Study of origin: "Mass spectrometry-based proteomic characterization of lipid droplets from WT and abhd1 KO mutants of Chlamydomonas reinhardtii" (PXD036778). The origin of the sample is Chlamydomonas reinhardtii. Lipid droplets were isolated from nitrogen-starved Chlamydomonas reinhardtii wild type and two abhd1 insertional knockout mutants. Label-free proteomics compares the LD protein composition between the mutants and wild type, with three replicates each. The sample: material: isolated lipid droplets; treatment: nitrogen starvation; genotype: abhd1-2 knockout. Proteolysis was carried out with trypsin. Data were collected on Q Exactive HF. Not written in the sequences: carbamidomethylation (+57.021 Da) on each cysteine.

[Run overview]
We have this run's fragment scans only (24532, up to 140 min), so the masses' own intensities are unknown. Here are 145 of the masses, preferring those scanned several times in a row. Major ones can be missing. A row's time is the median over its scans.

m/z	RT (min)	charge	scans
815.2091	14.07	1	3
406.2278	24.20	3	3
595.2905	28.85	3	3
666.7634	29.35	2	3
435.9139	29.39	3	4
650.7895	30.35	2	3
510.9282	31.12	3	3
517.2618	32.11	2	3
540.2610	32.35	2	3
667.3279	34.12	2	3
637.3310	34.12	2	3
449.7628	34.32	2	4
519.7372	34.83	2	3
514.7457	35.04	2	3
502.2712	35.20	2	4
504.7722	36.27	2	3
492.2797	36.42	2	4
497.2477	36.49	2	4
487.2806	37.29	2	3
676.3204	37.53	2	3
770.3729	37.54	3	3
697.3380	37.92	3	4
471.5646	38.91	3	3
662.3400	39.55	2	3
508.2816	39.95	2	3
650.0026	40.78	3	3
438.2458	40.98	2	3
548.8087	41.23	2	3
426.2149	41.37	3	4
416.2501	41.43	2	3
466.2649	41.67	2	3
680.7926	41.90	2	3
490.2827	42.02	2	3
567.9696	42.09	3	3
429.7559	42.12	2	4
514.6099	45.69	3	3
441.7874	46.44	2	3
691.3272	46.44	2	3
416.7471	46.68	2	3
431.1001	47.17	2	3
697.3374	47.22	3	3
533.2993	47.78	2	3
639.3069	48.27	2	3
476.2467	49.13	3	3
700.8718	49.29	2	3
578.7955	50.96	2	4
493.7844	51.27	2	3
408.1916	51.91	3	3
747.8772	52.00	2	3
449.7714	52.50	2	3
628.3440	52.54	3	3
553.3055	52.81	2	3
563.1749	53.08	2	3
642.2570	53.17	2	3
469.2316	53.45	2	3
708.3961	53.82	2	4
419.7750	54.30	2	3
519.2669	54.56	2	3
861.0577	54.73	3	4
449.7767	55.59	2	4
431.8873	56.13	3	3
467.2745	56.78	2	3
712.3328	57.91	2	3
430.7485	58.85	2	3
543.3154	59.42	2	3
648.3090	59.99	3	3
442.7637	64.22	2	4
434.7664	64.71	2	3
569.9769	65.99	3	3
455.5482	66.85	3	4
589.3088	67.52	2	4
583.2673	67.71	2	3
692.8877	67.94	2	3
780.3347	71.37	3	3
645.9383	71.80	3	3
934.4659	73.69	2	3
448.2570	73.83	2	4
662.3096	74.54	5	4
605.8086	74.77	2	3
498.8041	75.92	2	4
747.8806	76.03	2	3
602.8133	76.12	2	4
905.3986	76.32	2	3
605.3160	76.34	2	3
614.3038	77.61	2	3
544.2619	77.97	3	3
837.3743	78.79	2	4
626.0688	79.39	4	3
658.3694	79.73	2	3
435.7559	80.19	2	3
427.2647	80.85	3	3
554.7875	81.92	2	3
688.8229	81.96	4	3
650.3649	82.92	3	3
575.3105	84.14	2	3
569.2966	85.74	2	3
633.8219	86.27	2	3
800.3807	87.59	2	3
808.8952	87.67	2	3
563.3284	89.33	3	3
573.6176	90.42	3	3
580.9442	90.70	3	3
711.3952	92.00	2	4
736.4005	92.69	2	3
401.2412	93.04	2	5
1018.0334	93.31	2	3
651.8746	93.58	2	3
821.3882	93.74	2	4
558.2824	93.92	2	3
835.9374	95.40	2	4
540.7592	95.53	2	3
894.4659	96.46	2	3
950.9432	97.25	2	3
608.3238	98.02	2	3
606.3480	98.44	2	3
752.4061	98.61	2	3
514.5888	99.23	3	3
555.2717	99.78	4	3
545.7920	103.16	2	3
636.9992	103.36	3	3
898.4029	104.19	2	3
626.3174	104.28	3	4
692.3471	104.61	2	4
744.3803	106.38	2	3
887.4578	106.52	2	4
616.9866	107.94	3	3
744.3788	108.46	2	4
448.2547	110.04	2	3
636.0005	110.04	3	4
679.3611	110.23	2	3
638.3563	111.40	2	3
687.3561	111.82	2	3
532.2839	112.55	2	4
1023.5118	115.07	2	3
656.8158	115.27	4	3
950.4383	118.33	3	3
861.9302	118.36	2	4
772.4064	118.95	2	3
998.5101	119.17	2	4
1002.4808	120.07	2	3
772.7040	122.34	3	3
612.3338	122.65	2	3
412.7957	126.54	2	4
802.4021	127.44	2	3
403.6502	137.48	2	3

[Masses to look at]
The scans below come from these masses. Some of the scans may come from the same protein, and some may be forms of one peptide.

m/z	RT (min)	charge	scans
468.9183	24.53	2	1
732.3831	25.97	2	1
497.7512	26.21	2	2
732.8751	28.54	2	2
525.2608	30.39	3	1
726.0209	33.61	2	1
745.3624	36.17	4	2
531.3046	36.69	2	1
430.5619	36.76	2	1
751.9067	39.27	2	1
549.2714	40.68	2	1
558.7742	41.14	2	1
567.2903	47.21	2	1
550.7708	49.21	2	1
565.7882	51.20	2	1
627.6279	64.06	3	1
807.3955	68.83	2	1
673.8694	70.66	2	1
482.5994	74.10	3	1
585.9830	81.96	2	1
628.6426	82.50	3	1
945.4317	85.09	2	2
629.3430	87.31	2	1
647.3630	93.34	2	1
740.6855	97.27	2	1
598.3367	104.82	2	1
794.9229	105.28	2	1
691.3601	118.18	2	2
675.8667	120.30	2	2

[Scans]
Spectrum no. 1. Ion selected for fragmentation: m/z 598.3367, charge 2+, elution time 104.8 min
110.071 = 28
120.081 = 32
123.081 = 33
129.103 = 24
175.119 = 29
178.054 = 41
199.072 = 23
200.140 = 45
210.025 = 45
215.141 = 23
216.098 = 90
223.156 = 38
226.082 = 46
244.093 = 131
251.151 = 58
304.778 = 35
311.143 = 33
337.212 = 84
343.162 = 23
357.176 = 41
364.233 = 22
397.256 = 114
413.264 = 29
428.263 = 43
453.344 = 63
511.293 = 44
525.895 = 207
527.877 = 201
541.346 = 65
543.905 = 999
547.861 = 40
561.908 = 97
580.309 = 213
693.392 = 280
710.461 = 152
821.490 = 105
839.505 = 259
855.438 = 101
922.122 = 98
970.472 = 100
Matches: {"NEIESLLHIK": 0.90}
Protein: RING-type E3 ubiquitin transferase (CHLRE_03g173900v5, A8IE95)
Explained peaks:
110.071	H immonium
129.103	y1-H2O
216.098	a2
226.082	b2-H2O
244.093	b2
357.176	b3
364.233	LLH internal
397.256	y3
710.461	y6
821.490	y7-H2O
839.505	y7

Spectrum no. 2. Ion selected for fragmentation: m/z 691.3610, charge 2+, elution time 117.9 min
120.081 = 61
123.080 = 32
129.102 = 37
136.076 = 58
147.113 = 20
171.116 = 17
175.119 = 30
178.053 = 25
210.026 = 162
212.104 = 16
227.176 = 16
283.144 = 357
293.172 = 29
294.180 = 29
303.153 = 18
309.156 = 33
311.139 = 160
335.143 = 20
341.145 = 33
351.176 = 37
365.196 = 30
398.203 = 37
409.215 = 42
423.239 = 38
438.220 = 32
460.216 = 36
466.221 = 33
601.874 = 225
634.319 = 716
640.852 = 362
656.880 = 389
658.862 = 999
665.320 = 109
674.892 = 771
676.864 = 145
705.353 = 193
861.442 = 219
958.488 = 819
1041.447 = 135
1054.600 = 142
Matches: {"FYLPGVAPQDFK": 0.99}
Protein: Transmembrane 9 superfamily member (CHLRE_10g439850v5, A8IIL1)
Explained peaks:
120.081	F immonium
129.102	y1-H2O
136.076	Y immonium
147.113	y1
283.144	a2
294.180	y2
311.139	b2
341.145	PQD internal
634.319	y5
705.353	y6
861.442	y8
958.488	y9

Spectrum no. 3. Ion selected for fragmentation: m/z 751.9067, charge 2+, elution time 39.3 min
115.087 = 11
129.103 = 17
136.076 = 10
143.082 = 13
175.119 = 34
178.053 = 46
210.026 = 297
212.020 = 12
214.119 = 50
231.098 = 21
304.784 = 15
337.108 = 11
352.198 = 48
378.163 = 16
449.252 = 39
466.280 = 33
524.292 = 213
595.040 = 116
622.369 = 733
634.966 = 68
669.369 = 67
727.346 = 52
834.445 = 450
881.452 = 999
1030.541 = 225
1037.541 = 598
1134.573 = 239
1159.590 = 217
Matches: {"AAALEGRPDVGPPPR": 0.99}
Protein: Uncharacterized protein (CHLRE_07g324750v5, A0A2K3DJB0)
Explained peaks:
115.087	a2
143.082	b2
175.119	y1
214.119	b3
352.198	y3-NH3
449.252	y4-NH3
466.280	y4
524.292	y10++
622.369	y6
669.369	b7
834.445	y8
881.452	b9
1030.541	y10-NH3
1037.541	b11
1159.590	y11-NH3

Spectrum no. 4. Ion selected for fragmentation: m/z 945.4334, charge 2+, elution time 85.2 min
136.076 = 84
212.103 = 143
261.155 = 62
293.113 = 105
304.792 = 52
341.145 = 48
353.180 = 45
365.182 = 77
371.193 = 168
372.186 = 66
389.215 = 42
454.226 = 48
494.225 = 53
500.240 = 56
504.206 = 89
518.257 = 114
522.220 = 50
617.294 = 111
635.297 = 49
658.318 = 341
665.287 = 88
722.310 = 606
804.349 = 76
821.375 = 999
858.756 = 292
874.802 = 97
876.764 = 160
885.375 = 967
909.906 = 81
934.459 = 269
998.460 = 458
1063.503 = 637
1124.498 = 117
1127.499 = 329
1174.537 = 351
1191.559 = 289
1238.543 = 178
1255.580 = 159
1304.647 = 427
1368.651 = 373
Matches: {"GTAYELQEIYGM[+15.9949]EQNK": 0.99}
Protein: RING-type E3 ubiquitin transferase (CHLRE_03g173900v5, A8IE95)
Explained peaks:
136.076	Y immonium
212.103	b3-H2O
261.155	y2
293.113	YE internal
353.180	ELQ-H2O internal
371.193	ELQ internal
372.186	y3-NH3
389.215	y3
494.225	a5
500.240	y4-H2O
504.206	b5-H2O
518.257	y4
522.220	b5
617.294	b6-H2O
635.297	b6
658.318	y6-CH4SO
665.287	y5
722.310	y6
821.375	y7-CH4SO
885.375	y7
934.459	y8-CH4SO
998.460	y8
1063.503	y9-CH4SO
1127.499	y9
1191.559	y10-CH4SO
1238.543	y10-NH3
1255.580	y10
1304.647	y11-CH4SO
1368.651	y11

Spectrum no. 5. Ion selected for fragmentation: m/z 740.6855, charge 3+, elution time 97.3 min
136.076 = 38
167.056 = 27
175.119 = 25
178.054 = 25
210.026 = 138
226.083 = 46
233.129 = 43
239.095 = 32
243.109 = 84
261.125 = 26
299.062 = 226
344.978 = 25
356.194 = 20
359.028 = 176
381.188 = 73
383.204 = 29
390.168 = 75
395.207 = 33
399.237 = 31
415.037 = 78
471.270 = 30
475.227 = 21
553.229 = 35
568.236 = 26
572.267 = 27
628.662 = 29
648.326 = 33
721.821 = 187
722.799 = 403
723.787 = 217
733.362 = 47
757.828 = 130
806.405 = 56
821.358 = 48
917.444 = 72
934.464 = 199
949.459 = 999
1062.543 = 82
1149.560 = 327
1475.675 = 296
Matches: {"NQLPYEYYSLPYCRPEK": 0.90}
Protein: Transmembrane 9 superfamily member (CHLRE_10g439850v5, A8IIL1)
Explained peaks:
136.076	Y immonium
226.083	b2-NH3
233.129	PY-CO internal
243.109	b2
261.125	PY internal
356.194	b3
383.204	RPE internal
390.168	PYE internal
475.227	y7++
553.229	PYEY internal
949.459	y7
1062.543	y8
1149.560	y9
1475.675	y11

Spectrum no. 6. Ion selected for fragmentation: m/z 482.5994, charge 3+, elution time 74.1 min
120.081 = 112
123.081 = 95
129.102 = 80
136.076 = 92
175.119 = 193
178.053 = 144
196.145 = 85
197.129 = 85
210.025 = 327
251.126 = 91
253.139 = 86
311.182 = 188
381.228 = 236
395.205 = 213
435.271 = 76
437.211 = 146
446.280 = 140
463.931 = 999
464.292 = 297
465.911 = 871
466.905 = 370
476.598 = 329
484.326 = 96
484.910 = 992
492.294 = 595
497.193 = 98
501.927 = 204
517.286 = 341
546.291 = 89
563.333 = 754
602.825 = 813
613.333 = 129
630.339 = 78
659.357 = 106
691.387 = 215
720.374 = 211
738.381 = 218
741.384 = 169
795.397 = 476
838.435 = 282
Matches: {"QILREDGAAGFLR": 0.99}
Protein: Mitochondrial carrier protein (CHLRE_02g092050v5, A0A2K3E177)
Explained peaks:
120.081	F immonium
175.119	y1
395.205	y8-NH3++
435.271	y3
476.598	precursor-H2O+++
492.294	y4
546.291	y10++
563.333	y5
602.825	y11++
691.387	y7
738.381	b6-NH3
795.397	b7-NH3

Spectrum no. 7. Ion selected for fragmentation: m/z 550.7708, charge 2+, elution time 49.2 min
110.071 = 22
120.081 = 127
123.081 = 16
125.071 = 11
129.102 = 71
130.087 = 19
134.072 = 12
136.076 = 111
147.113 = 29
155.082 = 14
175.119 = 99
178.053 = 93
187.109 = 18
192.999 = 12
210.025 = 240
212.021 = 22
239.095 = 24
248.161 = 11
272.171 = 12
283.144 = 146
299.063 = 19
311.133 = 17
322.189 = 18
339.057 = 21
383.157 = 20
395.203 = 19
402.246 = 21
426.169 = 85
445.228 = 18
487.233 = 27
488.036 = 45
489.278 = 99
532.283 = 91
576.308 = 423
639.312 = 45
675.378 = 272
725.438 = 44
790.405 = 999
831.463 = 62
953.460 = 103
Matches: {"FYDVSSGAVR": 0.99}
Protein: ATP-binding cassette half-transporter cadmium sensitive 1 (Cds1, Q6VTH1)
Explained peaks:
120.081	F immonium
136.076	Y immonium
175.119	y1
187.109	VS internal
283.144	a2
402.246	y4
426.169	b3
489.278	y5
576.308	y6
675.378	y7
790.405	y8
953.460	y9

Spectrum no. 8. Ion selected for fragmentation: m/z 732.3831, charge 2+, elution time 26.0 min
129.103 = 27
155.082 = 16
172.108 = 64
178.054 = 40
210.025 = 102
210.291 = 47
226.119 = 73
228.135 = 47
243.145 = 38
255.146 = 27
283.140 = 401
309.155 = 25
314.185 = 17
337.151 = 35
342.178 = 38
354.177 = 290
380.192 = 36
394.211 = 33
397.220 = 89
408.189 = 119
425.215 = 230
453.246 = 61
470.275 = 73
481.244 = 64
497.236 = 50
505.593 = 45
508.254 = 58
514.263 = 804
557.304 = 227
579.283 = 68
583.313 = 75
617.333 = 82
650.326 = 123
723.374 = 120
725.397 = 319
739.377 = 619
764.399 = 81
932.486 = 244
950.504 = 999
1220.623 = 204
Matches: {"INNKSPAPGAPGQAAA": 0.90}
Protein: RING-type E3 ubiquitin transferase (CHLRE_03g173900v5, A8IE95)
Explained peaks:
155.082	PG internal
226.119	APG internal
228.135	b2
243.145	NK internal
283.140	PGQ internal
314.185	a3
342.178	b3
354.177	APGQ internal
380.192	PGAPG internal
394.211	PAPGA internal
425.215	PGQAA internal
453.246	b4-NH3
470.275	b4
497.236	y6-NH3
508.254	PGAPGQ internal
514.263	y6
557.304	b5
723.374	precursor-H2O++
725.397	b7
739.377	y9
932.486	b10-H2O
950.504	b10

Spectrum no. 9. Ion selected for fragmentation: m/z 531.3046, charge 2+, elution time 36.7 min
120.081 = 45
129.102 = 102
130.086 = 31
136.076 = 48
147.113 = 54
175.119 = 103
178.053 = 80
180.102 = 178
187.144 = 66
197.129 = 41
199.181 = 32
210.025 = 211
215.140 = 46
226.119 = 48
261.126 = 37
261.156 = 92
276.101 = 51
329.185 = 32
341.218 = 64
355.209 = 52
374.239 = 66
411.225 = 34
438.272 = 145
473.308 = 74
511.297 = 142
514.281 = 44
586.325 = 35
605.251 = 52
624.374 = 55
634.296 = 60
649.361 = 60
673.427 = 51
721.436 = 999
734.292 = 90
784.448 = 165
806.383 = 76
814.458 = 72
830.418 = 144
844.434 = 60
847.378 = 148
Matches: {"LM[+15.9949]QTVVLNK": 0.90}
Protein: Uncharacterized protein (CHLRE_01g017050v5, A0A2K3E5T9)
Explained peaks:
129.102	y1-H2O
130.086	y1-NH3
147.113	y1
197.129	b2-CH4SO
261.126	b2
261.156	y2
374.239	y3
473.308	y4
624.374	b6-CH4SO
673.427	y6

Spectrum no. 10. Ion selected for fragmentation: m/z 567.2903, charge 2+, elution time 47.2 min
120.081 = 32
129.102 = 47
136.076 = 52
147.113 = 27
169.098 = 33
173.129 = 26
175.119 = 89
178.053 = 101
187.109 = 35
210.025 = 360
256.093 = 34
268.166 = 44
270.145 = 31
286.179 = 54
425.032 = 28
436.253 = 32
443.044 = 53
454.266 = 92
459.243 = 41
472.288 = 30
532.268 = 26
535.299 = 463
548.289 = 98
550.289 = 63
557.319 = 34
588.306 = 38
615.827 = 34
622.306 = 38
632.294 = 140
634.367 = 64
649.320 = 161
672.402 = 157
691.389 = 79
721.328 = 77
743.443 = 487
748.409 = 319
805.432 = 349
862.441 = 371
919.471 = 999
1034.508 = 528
Matches: {"VDGGGGGVGGFVR": 0.99}
Protein: VWFA domain-containing protein (CHLRE_12g500550v5, A0A2K3D393)
Explained peaks:
120.081	F immonium
175.119	y1
187.109	a2
535.299	y5
634.367	y6
691.389	y7
748.409	y8
805.432	y9
919.471	y11
1034.508	y12

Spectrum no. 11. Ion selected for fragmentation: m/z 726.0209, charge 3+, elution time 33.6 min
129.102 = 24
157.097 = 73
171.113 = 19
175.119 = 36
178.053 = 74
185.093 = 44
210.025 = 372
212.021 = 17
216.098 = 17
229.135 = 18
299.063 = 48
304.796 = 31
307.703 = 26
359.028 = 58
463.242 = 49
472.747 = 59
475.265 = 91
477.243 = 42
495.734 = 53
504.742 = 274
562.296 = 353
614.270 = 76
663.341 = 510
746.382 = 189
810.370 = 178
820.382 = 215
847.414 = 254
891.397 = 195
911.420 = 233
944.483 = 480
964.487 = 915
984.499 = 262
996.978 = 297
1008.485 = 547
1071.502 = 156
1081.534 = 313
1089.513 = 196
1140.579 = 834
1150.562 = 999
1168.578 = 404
Matches: {"PSPPRPAYSAGSPTM[+15.9949]TSSAAAR": 0.90}
Protein: Uncharacterized protein (CHLRE_07g324750v5, A0A2K3DJB0)
Explained peaks:
157.097	a2
175.119	y1
185.093	b2
216.098	SAG internal
472.747	y10-CH4SO++
475.265	y5
477.243	b9++
495.734	y10-H2O++
504.742	y10++
562.296	y6
663.341	y7
746.382	y8-CH4SO
810.370	y8
911.420	y9
944.483	y10-CH4SO
1008.485	y10
1081.534	b11
1140.579	a12
1150.562	b12-H2O
1168.578	b12

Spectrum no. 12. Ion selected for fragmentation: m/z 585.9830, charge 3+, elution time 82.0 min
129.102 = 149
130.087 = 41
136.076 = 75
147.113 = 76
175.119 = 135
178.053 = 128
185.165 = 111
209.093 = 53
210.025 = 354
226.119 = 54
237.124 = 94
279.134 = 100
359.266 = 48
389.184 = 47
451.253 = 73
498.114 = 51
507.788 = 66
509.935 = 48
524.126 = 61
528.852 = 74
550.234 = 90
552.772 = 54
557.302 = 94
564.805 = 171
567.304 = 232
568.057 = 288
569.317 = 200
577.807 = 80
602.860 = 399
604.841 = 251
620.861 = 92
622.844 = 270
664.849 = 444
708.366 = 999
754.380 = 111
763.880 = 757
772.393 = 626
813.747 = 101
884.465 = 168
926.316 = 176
Matches: {"IVQSAENLGEVLRGDR": 0.90}
Protein: Transmembrane 9 superfamily member (CHLRE_10g439850v5, A8IIL1)
Explained peaks:
175.119	y1
185.165	a2
507.788	y9++
564.805	y10++
664.849	y12++
708.366	y13++
763.880	y14-NH3++
772.393	y14++
884.465	y8-NH3

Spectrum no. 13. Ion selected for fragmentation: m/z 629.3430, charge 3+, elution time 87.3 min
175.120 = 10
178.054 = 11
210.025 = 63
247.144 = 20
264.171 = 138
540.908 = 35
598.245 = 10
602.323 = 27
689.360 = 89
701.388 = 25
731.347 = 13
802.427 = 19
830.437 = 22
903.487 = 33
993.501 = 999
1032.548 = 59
Matches: {"LAAELLDKETLSGEQIR": 0.90}
Protein: AAA+ ATPase domain-containing protein (CHLRE_13g568400v5, A0A2K3CZG9)
Explained peaks:
175.120	y1
602.323	y5
689.360	y6
802.427	y7
903.487	y8
1032.548	y9

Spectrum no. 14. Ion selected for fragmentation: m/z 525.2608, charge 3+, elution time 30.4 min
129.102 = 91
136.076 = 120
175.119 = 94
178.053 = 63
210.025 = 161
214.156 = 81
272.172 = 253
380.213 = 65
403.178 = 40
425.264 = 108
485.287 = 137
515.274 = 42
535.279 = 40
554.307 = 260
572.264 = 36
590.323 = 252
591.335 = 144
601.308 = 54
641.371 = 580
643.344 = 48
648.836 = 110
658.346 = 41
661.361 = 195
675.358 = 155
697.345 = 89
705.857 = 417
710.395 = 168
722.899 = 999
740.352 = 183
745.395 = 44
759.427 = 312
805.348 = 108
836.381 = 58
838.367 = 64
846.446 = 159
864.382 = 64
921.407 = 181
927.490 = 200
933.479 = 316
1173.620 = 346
Matches: {"YNTRAEEGVEHLR": 0.99}
Protein: AAA+ ATPase domain-containing protein (CHLRE_13g568400v5, A0A2K3CZG9)
Explained peaks:
136.076	Y immonium
175.119	y1
425.264	y3
554.307	y4
648.836	y11++
697.345	y12-NH3++
705.857	y12++
710.395	y6
864.382	b7
921.407	b8

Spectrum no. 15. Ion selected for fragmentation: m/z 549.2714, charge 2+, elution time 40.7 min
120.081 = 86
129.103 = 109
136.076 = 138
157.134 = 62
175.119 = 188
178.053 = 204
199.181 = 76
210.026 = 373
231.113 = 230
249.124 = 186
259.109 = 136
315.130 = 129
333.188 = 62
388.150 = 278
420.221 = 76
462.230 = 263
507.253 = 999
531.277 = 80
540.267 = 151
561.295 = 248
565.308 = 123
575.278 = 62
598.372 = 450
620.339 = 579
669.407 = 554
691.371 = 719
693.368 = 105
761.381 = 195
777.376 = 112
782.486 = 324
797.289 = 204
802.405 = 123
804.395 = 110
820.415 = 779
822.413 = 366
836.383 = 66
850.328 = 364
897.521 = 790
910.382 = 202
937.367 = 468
Matches: {"QFEQYVQR": 0.95}
Protein: UBC core domain-containing protein (CHLRE_08g370850v5, A0A2K3DH96)
Explained peaks:
120.081	F immonium
136.076	Y immonium
175.119	y1
259.109	b2-NH3
388.150	b3-NH3
540.267	precursor-H2O++
565.308	y4
693.368	y5
804.395	y6-H2O
822.413	y6
Probably co-isolated: EFEAISASSR, 2+, precursor 548.77. Ions: y4 420.221, y5 507.253, y6 620.339, y7 691.371, y8 820.415

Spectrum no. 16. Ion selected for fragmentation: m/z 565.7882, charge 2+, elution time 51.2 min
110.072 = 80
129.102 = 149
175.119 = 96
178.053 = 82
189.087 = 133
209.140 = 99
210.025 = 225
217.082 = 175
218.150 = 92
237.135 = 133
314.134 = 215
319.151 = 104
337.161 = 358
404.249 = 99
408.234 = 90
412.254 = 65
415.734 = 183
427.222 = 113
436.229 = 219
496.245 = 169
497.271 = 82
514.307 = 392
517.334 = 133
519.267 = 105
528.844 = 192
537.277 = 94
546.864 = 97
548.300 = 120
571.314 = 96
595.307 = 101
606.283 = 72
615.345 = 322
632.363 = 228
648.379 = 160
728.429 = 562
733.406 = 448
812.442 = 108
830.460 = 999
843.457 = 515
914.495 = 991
Matches: {"SEADLTPLER": 0.99}
Protein: Uncharacterized protein (CHLRE_01g017050v5, A0A2K3E5T9)
Explained peaks:
175.119	y1
189.087	a2
217.082	b2
427.222	DLTP internal
497.271	y4-NH3
615.345	y5
728.429	y6
843.457	y7
914.495	y8

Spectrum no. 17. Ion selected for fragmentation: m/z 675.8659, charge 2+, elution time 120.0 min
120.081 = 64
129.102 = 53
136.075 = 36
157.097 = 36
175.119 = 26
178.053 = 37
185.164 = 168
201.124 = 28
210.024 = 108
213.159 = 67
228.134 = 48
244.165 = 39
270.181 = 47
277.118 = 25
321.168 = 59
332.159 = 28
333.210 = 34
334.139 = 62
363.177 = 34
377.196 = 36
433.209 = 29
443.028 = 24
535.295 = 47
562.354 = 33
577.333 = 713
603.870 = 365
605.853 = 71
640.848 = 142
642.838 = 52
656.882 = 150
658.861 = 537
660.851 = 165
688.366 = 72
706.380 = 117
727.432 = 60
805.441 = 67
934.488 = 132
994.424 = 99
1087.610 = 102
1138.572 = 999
Matches: {"IVGFEVEPFSVK": 0.99}
Protein: Transmembrane 9 superfamily member (CHLRE_10g439850v5, A8IIL1)
Explained peaks:
120.081	F immonium
129.102	y1-H2O
157.097	VG internal
185.164	a2
213.159	b2
270.181	b3
277.118	FE internal
332.159	PFS internal
333.210	y3
334.139	GFE internal
433.209	VGFE internal
577.333	y5
688.366	y6-H2O
706.380	y6
805.441	y7
934.488	y8
1138.572	y10

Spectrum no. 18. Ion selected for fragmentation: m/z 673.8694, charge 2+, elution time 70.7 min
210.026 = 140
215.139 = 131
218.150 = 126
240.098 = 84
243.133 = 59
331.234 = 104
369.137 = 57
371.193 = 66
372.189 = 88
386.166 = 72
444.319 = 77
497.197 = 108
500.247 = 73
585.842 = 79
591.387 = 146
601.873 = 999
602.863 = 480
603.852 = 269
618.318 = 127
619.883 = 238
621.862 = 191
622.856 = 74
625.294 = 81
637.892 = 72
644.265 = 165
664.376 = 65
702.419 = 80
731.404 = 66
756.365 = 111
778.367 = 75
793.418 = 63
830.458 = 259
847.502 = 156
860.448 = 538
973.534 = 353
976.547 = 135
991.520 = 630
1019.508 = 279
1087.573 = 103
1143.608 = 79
Matches: {"LEQEQQFLIAK": 0.99}
Protein: ATP synthase delta chain, chloroplastic (ATPD, Q42687)
Explained peaks:
215.139	a2
218.150	y2
243.133	b2
331.234	y3
371.193	b3
444.319	y4
591.387	y5
702.419	y6-NH3
847.502	y7
976.547	y8
1087.573	y9-NH3

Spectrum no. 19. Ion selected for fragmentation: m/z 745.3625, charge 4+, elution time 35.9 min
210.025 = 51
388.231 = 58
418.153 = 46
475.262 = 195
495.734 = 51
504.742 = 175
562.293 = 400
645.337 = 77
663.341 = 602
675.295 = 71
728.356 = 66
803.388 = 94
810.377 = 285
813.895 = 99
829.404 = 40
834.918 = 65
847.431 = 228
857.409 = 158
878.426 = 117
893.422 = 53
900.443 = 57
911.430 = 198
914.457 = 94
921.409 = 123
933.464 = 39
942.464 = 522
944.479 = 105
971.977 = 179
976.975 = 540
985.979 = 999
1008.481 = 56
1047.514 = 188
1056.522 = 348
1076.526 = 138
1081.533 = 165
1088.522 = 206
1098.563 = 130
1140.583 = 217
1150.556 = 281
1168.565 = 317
Against scan 11, the neutral mass is about 802.38 Da heavier. Shared peaks include that scan's y5, y6, y7, y8, y9, y10 and y10++. Moved by the same mass, divided by the ion's charge: that scan's b9++ to 878.426 (b18++ here).
Matches: {"SAVSDSGAKPSPPRPAYSAGSPTM[+15.9949]TSSAAAR": 0.90}
Protein: Uncharacterized protein (CHLRE_07g324750v5, A0A2K3DJB0)
Explained peaks:
388.231	y4
475.262	y5
495.734	y10-H2O++
504.742	y10++
562.293	y6
645.337	y7-H2O
663.341	y7
675.295	b8
803.388	b9
810.377	y8
834.918	b17++
847.431	y9-CH4SO
878.426	b18++
893.422	y9-H2O
900.443	b10
911.430	y9
933.464	b20-H2O++
942.464	b20++
944.479	y10-CH4SO
976.975	b21-H2O++
985.979	b21++
1008.481	y10
1056.522	y22-CH4SO++
1076.526	b23-NH3++
1088.522	y22++

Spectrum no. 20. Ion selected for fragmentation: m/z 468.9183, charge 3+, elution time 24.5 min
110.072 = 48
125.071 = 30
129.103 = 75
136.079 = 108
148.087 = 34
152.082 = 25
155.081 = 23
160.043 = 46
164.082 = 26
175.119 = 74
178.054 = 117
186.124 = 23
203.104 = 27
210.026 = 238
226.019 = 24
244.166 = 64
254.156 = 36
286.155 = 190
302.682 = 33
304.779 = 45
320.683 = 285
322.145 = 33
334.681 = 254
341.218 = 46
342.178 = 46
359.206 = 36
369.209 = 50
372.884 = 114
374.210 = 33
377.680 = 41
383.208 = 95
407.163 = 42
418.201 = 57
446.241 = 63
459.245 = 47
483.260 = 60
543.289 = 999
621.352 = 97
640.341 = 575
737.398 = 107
Matches: {"VAM[+15.9949]RPPPPPSPSR": 0.98}
Protein: Uncharacterized protein (CHLRE_07g324750v5, A0A2K3DJB0)
Explained peaks:
175.119	y1
286.155	b5++
334.681	b6++
342.178	y3-NH3
359.206	y3
383.208	b7++
446.241	y4
543.289	y5
640.341	y6
737.398	y7

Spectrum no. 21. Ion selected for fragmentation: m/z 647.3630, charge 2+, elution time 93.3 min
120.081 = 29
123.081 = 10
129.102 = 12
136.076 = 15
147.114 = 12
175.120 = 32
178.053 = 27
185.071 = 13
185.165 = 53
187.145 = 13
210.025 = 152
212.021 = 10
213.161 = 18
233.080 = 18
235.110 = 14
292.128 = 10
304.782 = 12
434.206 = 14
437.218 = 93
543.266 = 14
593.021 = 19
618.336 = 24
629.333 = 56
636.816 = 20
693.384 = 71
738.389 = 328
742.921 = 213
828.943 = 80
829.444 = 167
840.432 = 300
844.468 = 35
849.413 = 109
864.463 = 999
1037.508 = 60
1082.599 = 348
Matches: unknown

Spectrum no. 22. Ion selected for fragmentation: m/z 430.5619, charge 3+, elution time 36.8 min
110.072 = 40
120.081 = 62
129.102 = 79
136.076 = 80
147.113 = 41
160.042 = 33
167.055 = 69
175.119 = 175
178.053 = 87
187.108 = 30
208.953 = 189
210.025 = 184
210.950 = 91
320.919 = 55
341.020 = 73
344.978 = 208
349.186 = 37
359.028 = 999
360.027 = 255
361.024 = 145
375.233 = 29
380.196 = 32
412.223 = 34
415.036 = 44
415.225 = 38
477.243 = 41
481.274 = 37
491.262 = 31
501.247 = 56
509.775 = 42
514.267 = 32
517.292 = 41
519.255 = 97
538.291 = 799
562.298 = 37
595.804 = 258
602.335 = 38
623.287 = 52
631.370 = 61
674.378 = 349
Matches: {"VDGGGGGVGGFVRR": 0.90}
Protein: VWFA domain-containing protein (CHLRE_12g500550v5, A0A2K3D393)
Explained peaks:
120.081	F immonium
175.119	y1
187.108	a2
481.274	y10++
509.775	y11++
538.291	y12++
595.804	y13++
674.378	y6-NH3

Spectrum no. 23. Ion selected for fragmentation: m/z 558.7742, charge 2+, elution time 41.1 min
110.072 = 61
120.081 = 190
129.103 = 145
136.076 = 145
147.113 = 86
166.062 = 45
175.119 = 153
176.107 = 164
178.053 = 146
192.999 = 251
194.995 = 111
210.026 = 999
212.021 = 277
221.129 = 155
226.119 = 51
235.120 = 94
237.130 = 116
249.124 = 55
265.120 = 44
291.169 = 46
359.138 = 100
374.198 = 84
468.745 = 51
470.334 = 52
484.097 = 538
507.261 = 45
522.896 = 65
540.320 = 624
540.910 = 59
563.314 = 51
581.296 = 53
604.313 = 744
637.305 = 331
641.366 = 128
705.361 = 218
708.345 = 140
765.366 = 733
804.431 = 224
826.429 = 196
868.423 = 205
Matches: {"FTYTPNM[+15.9949]VK": 0.99}
Protein: NADH-cytochrome b5 reductase (CHLRE_03g145547v5, A0A2K3DVA5)
Explained peaks:
120.081	F immonium
129.103	y1-H2O
136.076	Y immonium
147.113	y1
221.129	a2
249.124	b2
359.138	PNM[+15.9949] internal
507.261	y4
604.313	y5
641.366	y6-CH4SO
705.361	y6
804.431	y7-CH4SO
868.423	y7

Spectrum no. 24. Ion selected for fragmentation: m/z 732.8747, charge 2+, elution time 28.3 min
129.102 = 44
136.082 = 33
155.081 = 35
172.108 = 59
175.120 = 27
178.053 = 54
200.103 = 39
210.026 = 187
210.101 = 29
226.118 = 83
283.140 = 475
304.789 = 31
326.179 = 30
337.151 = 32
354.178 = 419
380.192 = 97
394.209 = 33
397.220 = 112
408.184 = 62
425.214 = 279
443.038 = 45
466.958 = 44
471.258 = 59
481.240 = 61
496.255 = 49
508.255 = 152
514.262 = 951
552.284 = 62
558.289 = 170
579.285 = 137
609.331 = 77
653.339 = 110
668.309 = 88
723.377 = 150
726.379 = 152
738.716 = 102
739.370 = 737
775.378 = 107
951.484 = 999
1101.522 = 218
Matches: {"IN[+0.9840]NKSPAPGAPGQAAA": 0.50, "INN[+0.9840]KSPAPGAPGQAAA": 0.30}
Same sequence; the site is what is uncertain.
Protein: RING-type E3 ubiquitin transferase (CHLRE_03g173900v5, A8IE95), if the peptide is right
Explained peaks (best match):
155.081	PG internal
172.108	QA-CO internal
200.103	QA internal
226.118	APG internal
283.140	PGQ internal
354.178	APGQ internal
380.192	PGAPG internal
394.209	PAPGA internal
425.214	PGQAA internal
471.258	b4
508.255	PGAPGQ internal
514.262	y6
558.289	b5
726.379	b7
739.370	y9
951.484	b10

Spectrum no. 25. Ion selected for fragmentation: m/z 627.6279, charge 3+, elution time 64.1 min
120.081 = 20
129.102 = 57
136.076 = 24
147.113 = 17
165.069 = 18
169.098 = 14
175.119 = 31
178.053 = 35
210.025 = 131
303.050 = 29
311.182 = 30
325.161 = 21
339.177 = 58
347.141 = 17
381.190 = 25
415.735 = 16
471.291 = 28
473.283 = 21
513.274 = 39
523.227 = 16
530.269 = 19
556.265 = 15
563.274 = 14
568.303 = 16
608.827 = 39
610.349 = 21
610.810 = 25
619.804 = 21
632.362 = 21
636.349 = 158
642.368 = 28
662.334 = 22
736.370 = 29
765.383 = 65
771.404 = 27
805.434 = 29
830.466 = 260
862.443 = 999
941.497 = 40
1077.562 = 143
Matches: {"M[+15.9949]QAFM[+15.9949]YSKPEYANLR": 0.99}
Protein: Uncharacterized protein (CHLRE_01g017050v5, A0A2K3E5T9)
Explained peaks:
120.081	F immonium
136.076	Y immonium
175.119	y1
347.141	b3
473.283	y4
636.349	y5
765.383	y6
862.443	y7
1077.562	y9

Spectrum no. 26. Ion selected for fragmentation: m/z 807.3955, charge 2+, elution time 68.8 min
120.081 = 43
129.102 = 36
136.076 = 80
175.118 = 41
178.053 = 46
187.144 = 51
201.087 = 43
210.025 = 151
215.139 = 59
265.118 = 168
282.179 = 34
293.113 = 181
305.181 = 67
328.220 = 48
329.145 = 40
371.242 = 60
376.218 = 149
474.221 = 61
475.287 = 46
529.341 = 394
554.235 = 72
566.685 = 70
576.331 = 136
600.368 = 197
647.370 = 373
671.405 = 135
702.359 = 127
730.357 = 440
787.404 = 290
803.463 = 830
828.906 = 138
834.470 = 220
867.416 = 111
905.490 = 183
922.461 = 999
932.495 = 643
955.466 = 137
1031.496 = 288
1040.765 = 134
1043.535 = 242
Matches: {"YEFNQEGVATVAGTK": 0.99}
Protein: VWFA domain-containing protein (CHLRE_12g500550v5, A0A2K3D393)
Explained peaks:
120.081	F immonium
129.102	y1-H2O
136.076	Y immonium
265.118	a2
293.113	b2
305.181	y3
376.218	y4
475.287	y5
576.331	y6
647.370	y7
803.463	y9
932.495	y10
1043.535	y11-NH3

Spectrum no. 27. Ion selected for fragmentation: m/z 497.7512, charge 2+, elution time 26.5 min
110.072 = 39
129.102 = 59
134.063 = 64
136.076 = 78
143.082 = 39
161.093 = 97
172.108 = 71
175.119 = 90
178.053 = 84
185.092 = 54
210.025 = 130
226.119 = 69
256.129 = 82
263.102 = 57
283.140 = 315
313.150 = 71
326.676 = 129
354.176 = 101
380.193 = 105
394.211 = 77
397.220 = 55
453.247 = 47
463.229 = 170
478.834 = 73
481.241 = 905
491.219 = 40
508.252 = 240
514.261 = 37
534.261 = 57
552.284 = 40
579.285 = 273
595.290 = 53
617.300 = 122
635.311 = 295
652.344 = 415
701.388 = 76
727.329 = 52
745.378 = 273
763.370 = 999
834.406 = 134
Against scan 8, this peptide measures about 469.26 Da lighter. The peaks in common include that scan's y6. Shifted by that mass: scan 8's b7 to 256.129 (b3 here), b10 to 481.241 (b6 here).
Matches: {"SPAPGAPGQAAA": 0.99}
Protein: RING-type E3 ubiquitin transferase (CHLRE_03g173900v5, A8IE95)
Explained peaks:
143.082	y2-H2O
161.093	y2
185.092	b2
226.119	APG internal
256.129	b3
283.140	PGQ internal
354.176	APGQ internal
380.193	PGAPG internal
453.247	a6
463.229	b6-H2O
481.241	b6
508.252	PGAPGQ internal
514.261	y6
617.300	b8-H2O
635.311	b8
763.370	b9
834.406	b10

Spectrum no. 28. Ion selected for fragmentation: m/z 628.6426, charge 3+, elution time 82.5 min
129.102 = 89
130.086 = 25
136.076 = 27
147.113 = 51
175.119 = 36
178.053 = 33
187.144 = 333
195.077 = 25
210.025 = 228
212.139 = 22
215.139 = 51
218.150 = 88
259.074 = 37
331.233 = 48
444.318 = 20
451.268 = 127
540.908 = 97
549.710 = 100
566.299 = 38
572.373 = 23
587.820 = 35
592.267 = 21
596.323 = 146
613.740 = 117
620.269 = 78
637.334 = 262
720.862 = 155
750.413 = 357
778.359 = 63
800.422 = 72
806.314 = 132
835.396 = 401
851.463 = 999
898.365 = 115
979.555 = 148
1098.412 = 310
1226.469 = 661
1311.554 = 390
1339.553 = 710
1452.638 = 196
Matches: {"TLNDM[+31.9898]RQEYEQLIAK": 0.85}
Protein: Keratin, type I cytoskeletal 9 (KRT9, P35527, Homo sapiens) (or a close relative), a common contaminant
Explained peaks:
129.102	y1-H2O
130.086	y1-NH3
136.076	Y immonium
147.113	y1
187.144	a2
215.139	b2
218.150	y2
331.233	y3
444.318	y4
572.373	y5
720.862	y11++
835.396	y13++

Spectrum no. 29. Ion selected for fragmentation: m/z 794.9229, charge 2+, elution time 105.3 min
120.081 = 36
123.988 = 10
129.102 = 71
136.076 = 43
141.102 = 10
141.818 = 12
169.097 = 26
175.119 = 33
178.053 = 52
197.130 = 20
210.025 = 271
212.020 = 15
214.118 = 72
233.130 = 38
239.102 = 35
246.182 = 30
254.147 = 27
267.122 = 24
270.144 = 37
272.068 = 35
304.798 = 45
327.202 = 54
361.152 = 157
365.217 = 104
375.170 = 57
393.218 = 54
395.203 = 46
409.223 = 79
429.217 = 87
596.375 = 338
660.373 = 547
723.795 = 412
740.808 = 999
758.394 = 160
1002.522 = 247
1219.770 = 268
Matches: {"VNM[+15.9949]ILDNLPVAM[+15.9949]VK": 0.90}
Protein: Transmembrane 9 superfamily member (CHLRE_10g439850v5, A8IIL1)
Explained peaks:
129.102	y1-H2O
214.118	b2
246.182	y2
361.152	b3
375.170	NM[+15.9949]I internal
393.218	y3
596.375	y6-CH4SO
660.373	y6
1002.522	y9

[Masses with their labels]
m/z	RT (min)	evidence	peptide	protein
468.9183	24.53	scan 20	VAM[+15.9949]RPPPPPSPSR	Uncharacterized protein (A0A2K3DJB0)
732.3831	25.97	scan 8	INNKSPAPGAPGQAAA	RING-type E3 ubiquitin transferase (A8IE95)
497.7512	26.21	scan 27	SPAPGAPGQAAA	RING-type E3 ubiquitin transferase (A8IE95)
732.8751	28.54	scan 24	IN[+0.9840]NKSPAPGAPGQAAA (only a guess)	RING-type E3 ubiquitin transferase (A8IE95), if the peptide is right
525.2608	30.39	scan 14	YNTRAEEGVEHLR	AAA+ ATPase domain-containing protein (A0A2K3CZG9)
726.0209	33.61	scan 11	PSPPRPAYSAGSPTM[+15.9949]TSSAAAR	Uncharacterized protein (A0A2K3DJB0)
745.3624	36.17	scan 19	SAVSDSGAKPSPPRPAYSAGSPTM[+15.9949]TSSAAAR	Uncharacterized protein (A0A2K3DJB0)
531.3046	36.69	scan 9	LM[+15.9949]QTVVLNK	Uncharacterized protein (A0A2K3E5T9)
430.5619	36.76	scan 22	VDGGGGGVGGFVRR	VWFA domain-containing protein (A0A2K3D393)
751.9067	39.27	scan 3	AAALEGRPDVGPPPR	Uncharacterized protein (A0A2K3DJB0)
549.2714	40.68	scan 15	QFEQYVQR	UBC core domain-containing protein (A0A2K3DH96)
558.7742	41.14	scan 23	FTYTPNM[+15.9949]VK	NADH-cytochrome b5 reductase (A0A2K3DVA5)
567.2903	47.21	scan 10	VDGGGGGVGGFVR	VWFA domain-containing protein (A0A2K3D393)
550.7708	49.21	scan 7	FYDVSSGAVR	Cds1
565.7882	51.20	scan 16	SEADLTPLER	Uncharacterized protein (A0A2K3E5T9)
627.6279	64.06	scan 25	M[+15.9949]QAFM[+15.9949]YSKPEYANLR	Uncharacterized protein (A0A2K3E5T9)
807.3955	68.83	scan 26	YEFNQEGVATVAGTK	VWFA domain-containing protein (A0A2K3D393)
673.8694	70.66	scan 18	LEQEQQFLIAK	ATPD
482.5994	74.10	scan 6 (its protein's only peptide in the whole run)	QILREDGAAGFLR	Mitochondrial carrier protein (A0A2K3E177) (rests on one peptide)
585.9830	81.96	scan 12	IVQSAENLGEVLRGDR	Transmembrane 9 superfamily member (A8IIL1)
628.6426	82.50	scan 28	TLNDM[+31.9898]RQEYEQLIAK	KRT9 of Homo sapiens (or a close relative), a contaminant
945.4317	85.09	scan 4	GTAYELQEIYGM[+15.9949]EQNK	RING-type E3 ubiquitin transferase (A8IE95)
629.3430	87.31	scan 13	LAAELLDKETLSGEQIR	AAA+ ATPase domain-containing protein (A0A2K3CZG9)
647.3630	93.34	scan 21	unassigned	-
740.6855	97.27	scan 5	NQLPYEYYSLPYCRPEK	Transmembrane 9 superfamily member (A8IIL1)
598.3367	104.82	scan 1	NEIESLLHIK	RING-type E3 ubiquitin transferase (A8IE95)
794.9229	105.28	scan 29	VNM[+15.9949]ILDNLPVAM[+15.9949]VK	Transmembrane 9 superfamily member (A8IIL1)
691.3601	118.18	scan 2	FYLPGVAPQDFK	Transmembrane 9 superfamily member (A8IIL1)
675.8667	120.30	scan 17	IVGFEVEPFSVK	Transmembrane 9 superfamily member (A8IIL1)

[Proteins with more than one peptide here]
- Scans 1, 4, 8 and 27: 4 peptides of RING-type E3 ubiquitin transferase (CHLRE_03g173900v5, A8IE95). These scans cover residues 272-287 and 343-368 of its 368 residues. Scan 24 may belong here too.
- Scans 2, 5, 12, 17 and 29: 5 peptides of Transmembrane 9 superfamily member (CHLRE_10g439850v5, A8IIL1). These scans cover residues 21-32, 49-81, 124-137 and 194-205 of its 639 residues.
- Scans 3, 11, 19 and 20: 4 peptides of Uncharacterized protein (CHLRE_07g324750v5, A0A2K3DJB0). These scans cover residues 52-66 and 153-196 of its 382 residues.
- Scans 9, 16 and 25: 3 peptides of Uncharacterized protein (CHLRE_01g017050v5, A0A2K3E5T9). These scans cover residues 98-116 and 230-244 of its 297 residues.
- Scans 10, 22 and 26: 3 peptides of VWFA domain-containing protein (CHLRE_12g500550v5, A0A2K3D393). These scans cover residues 115-128 and 773-787 of its 838 residues.
- Scans 13 and 14: 2 peptides of AAA+ ATPase domain-containing protein (CHLRE_13g568400v5, A0A2K3CZG9). These scans cover residues 32-44 and 661-677 of its 702 residues.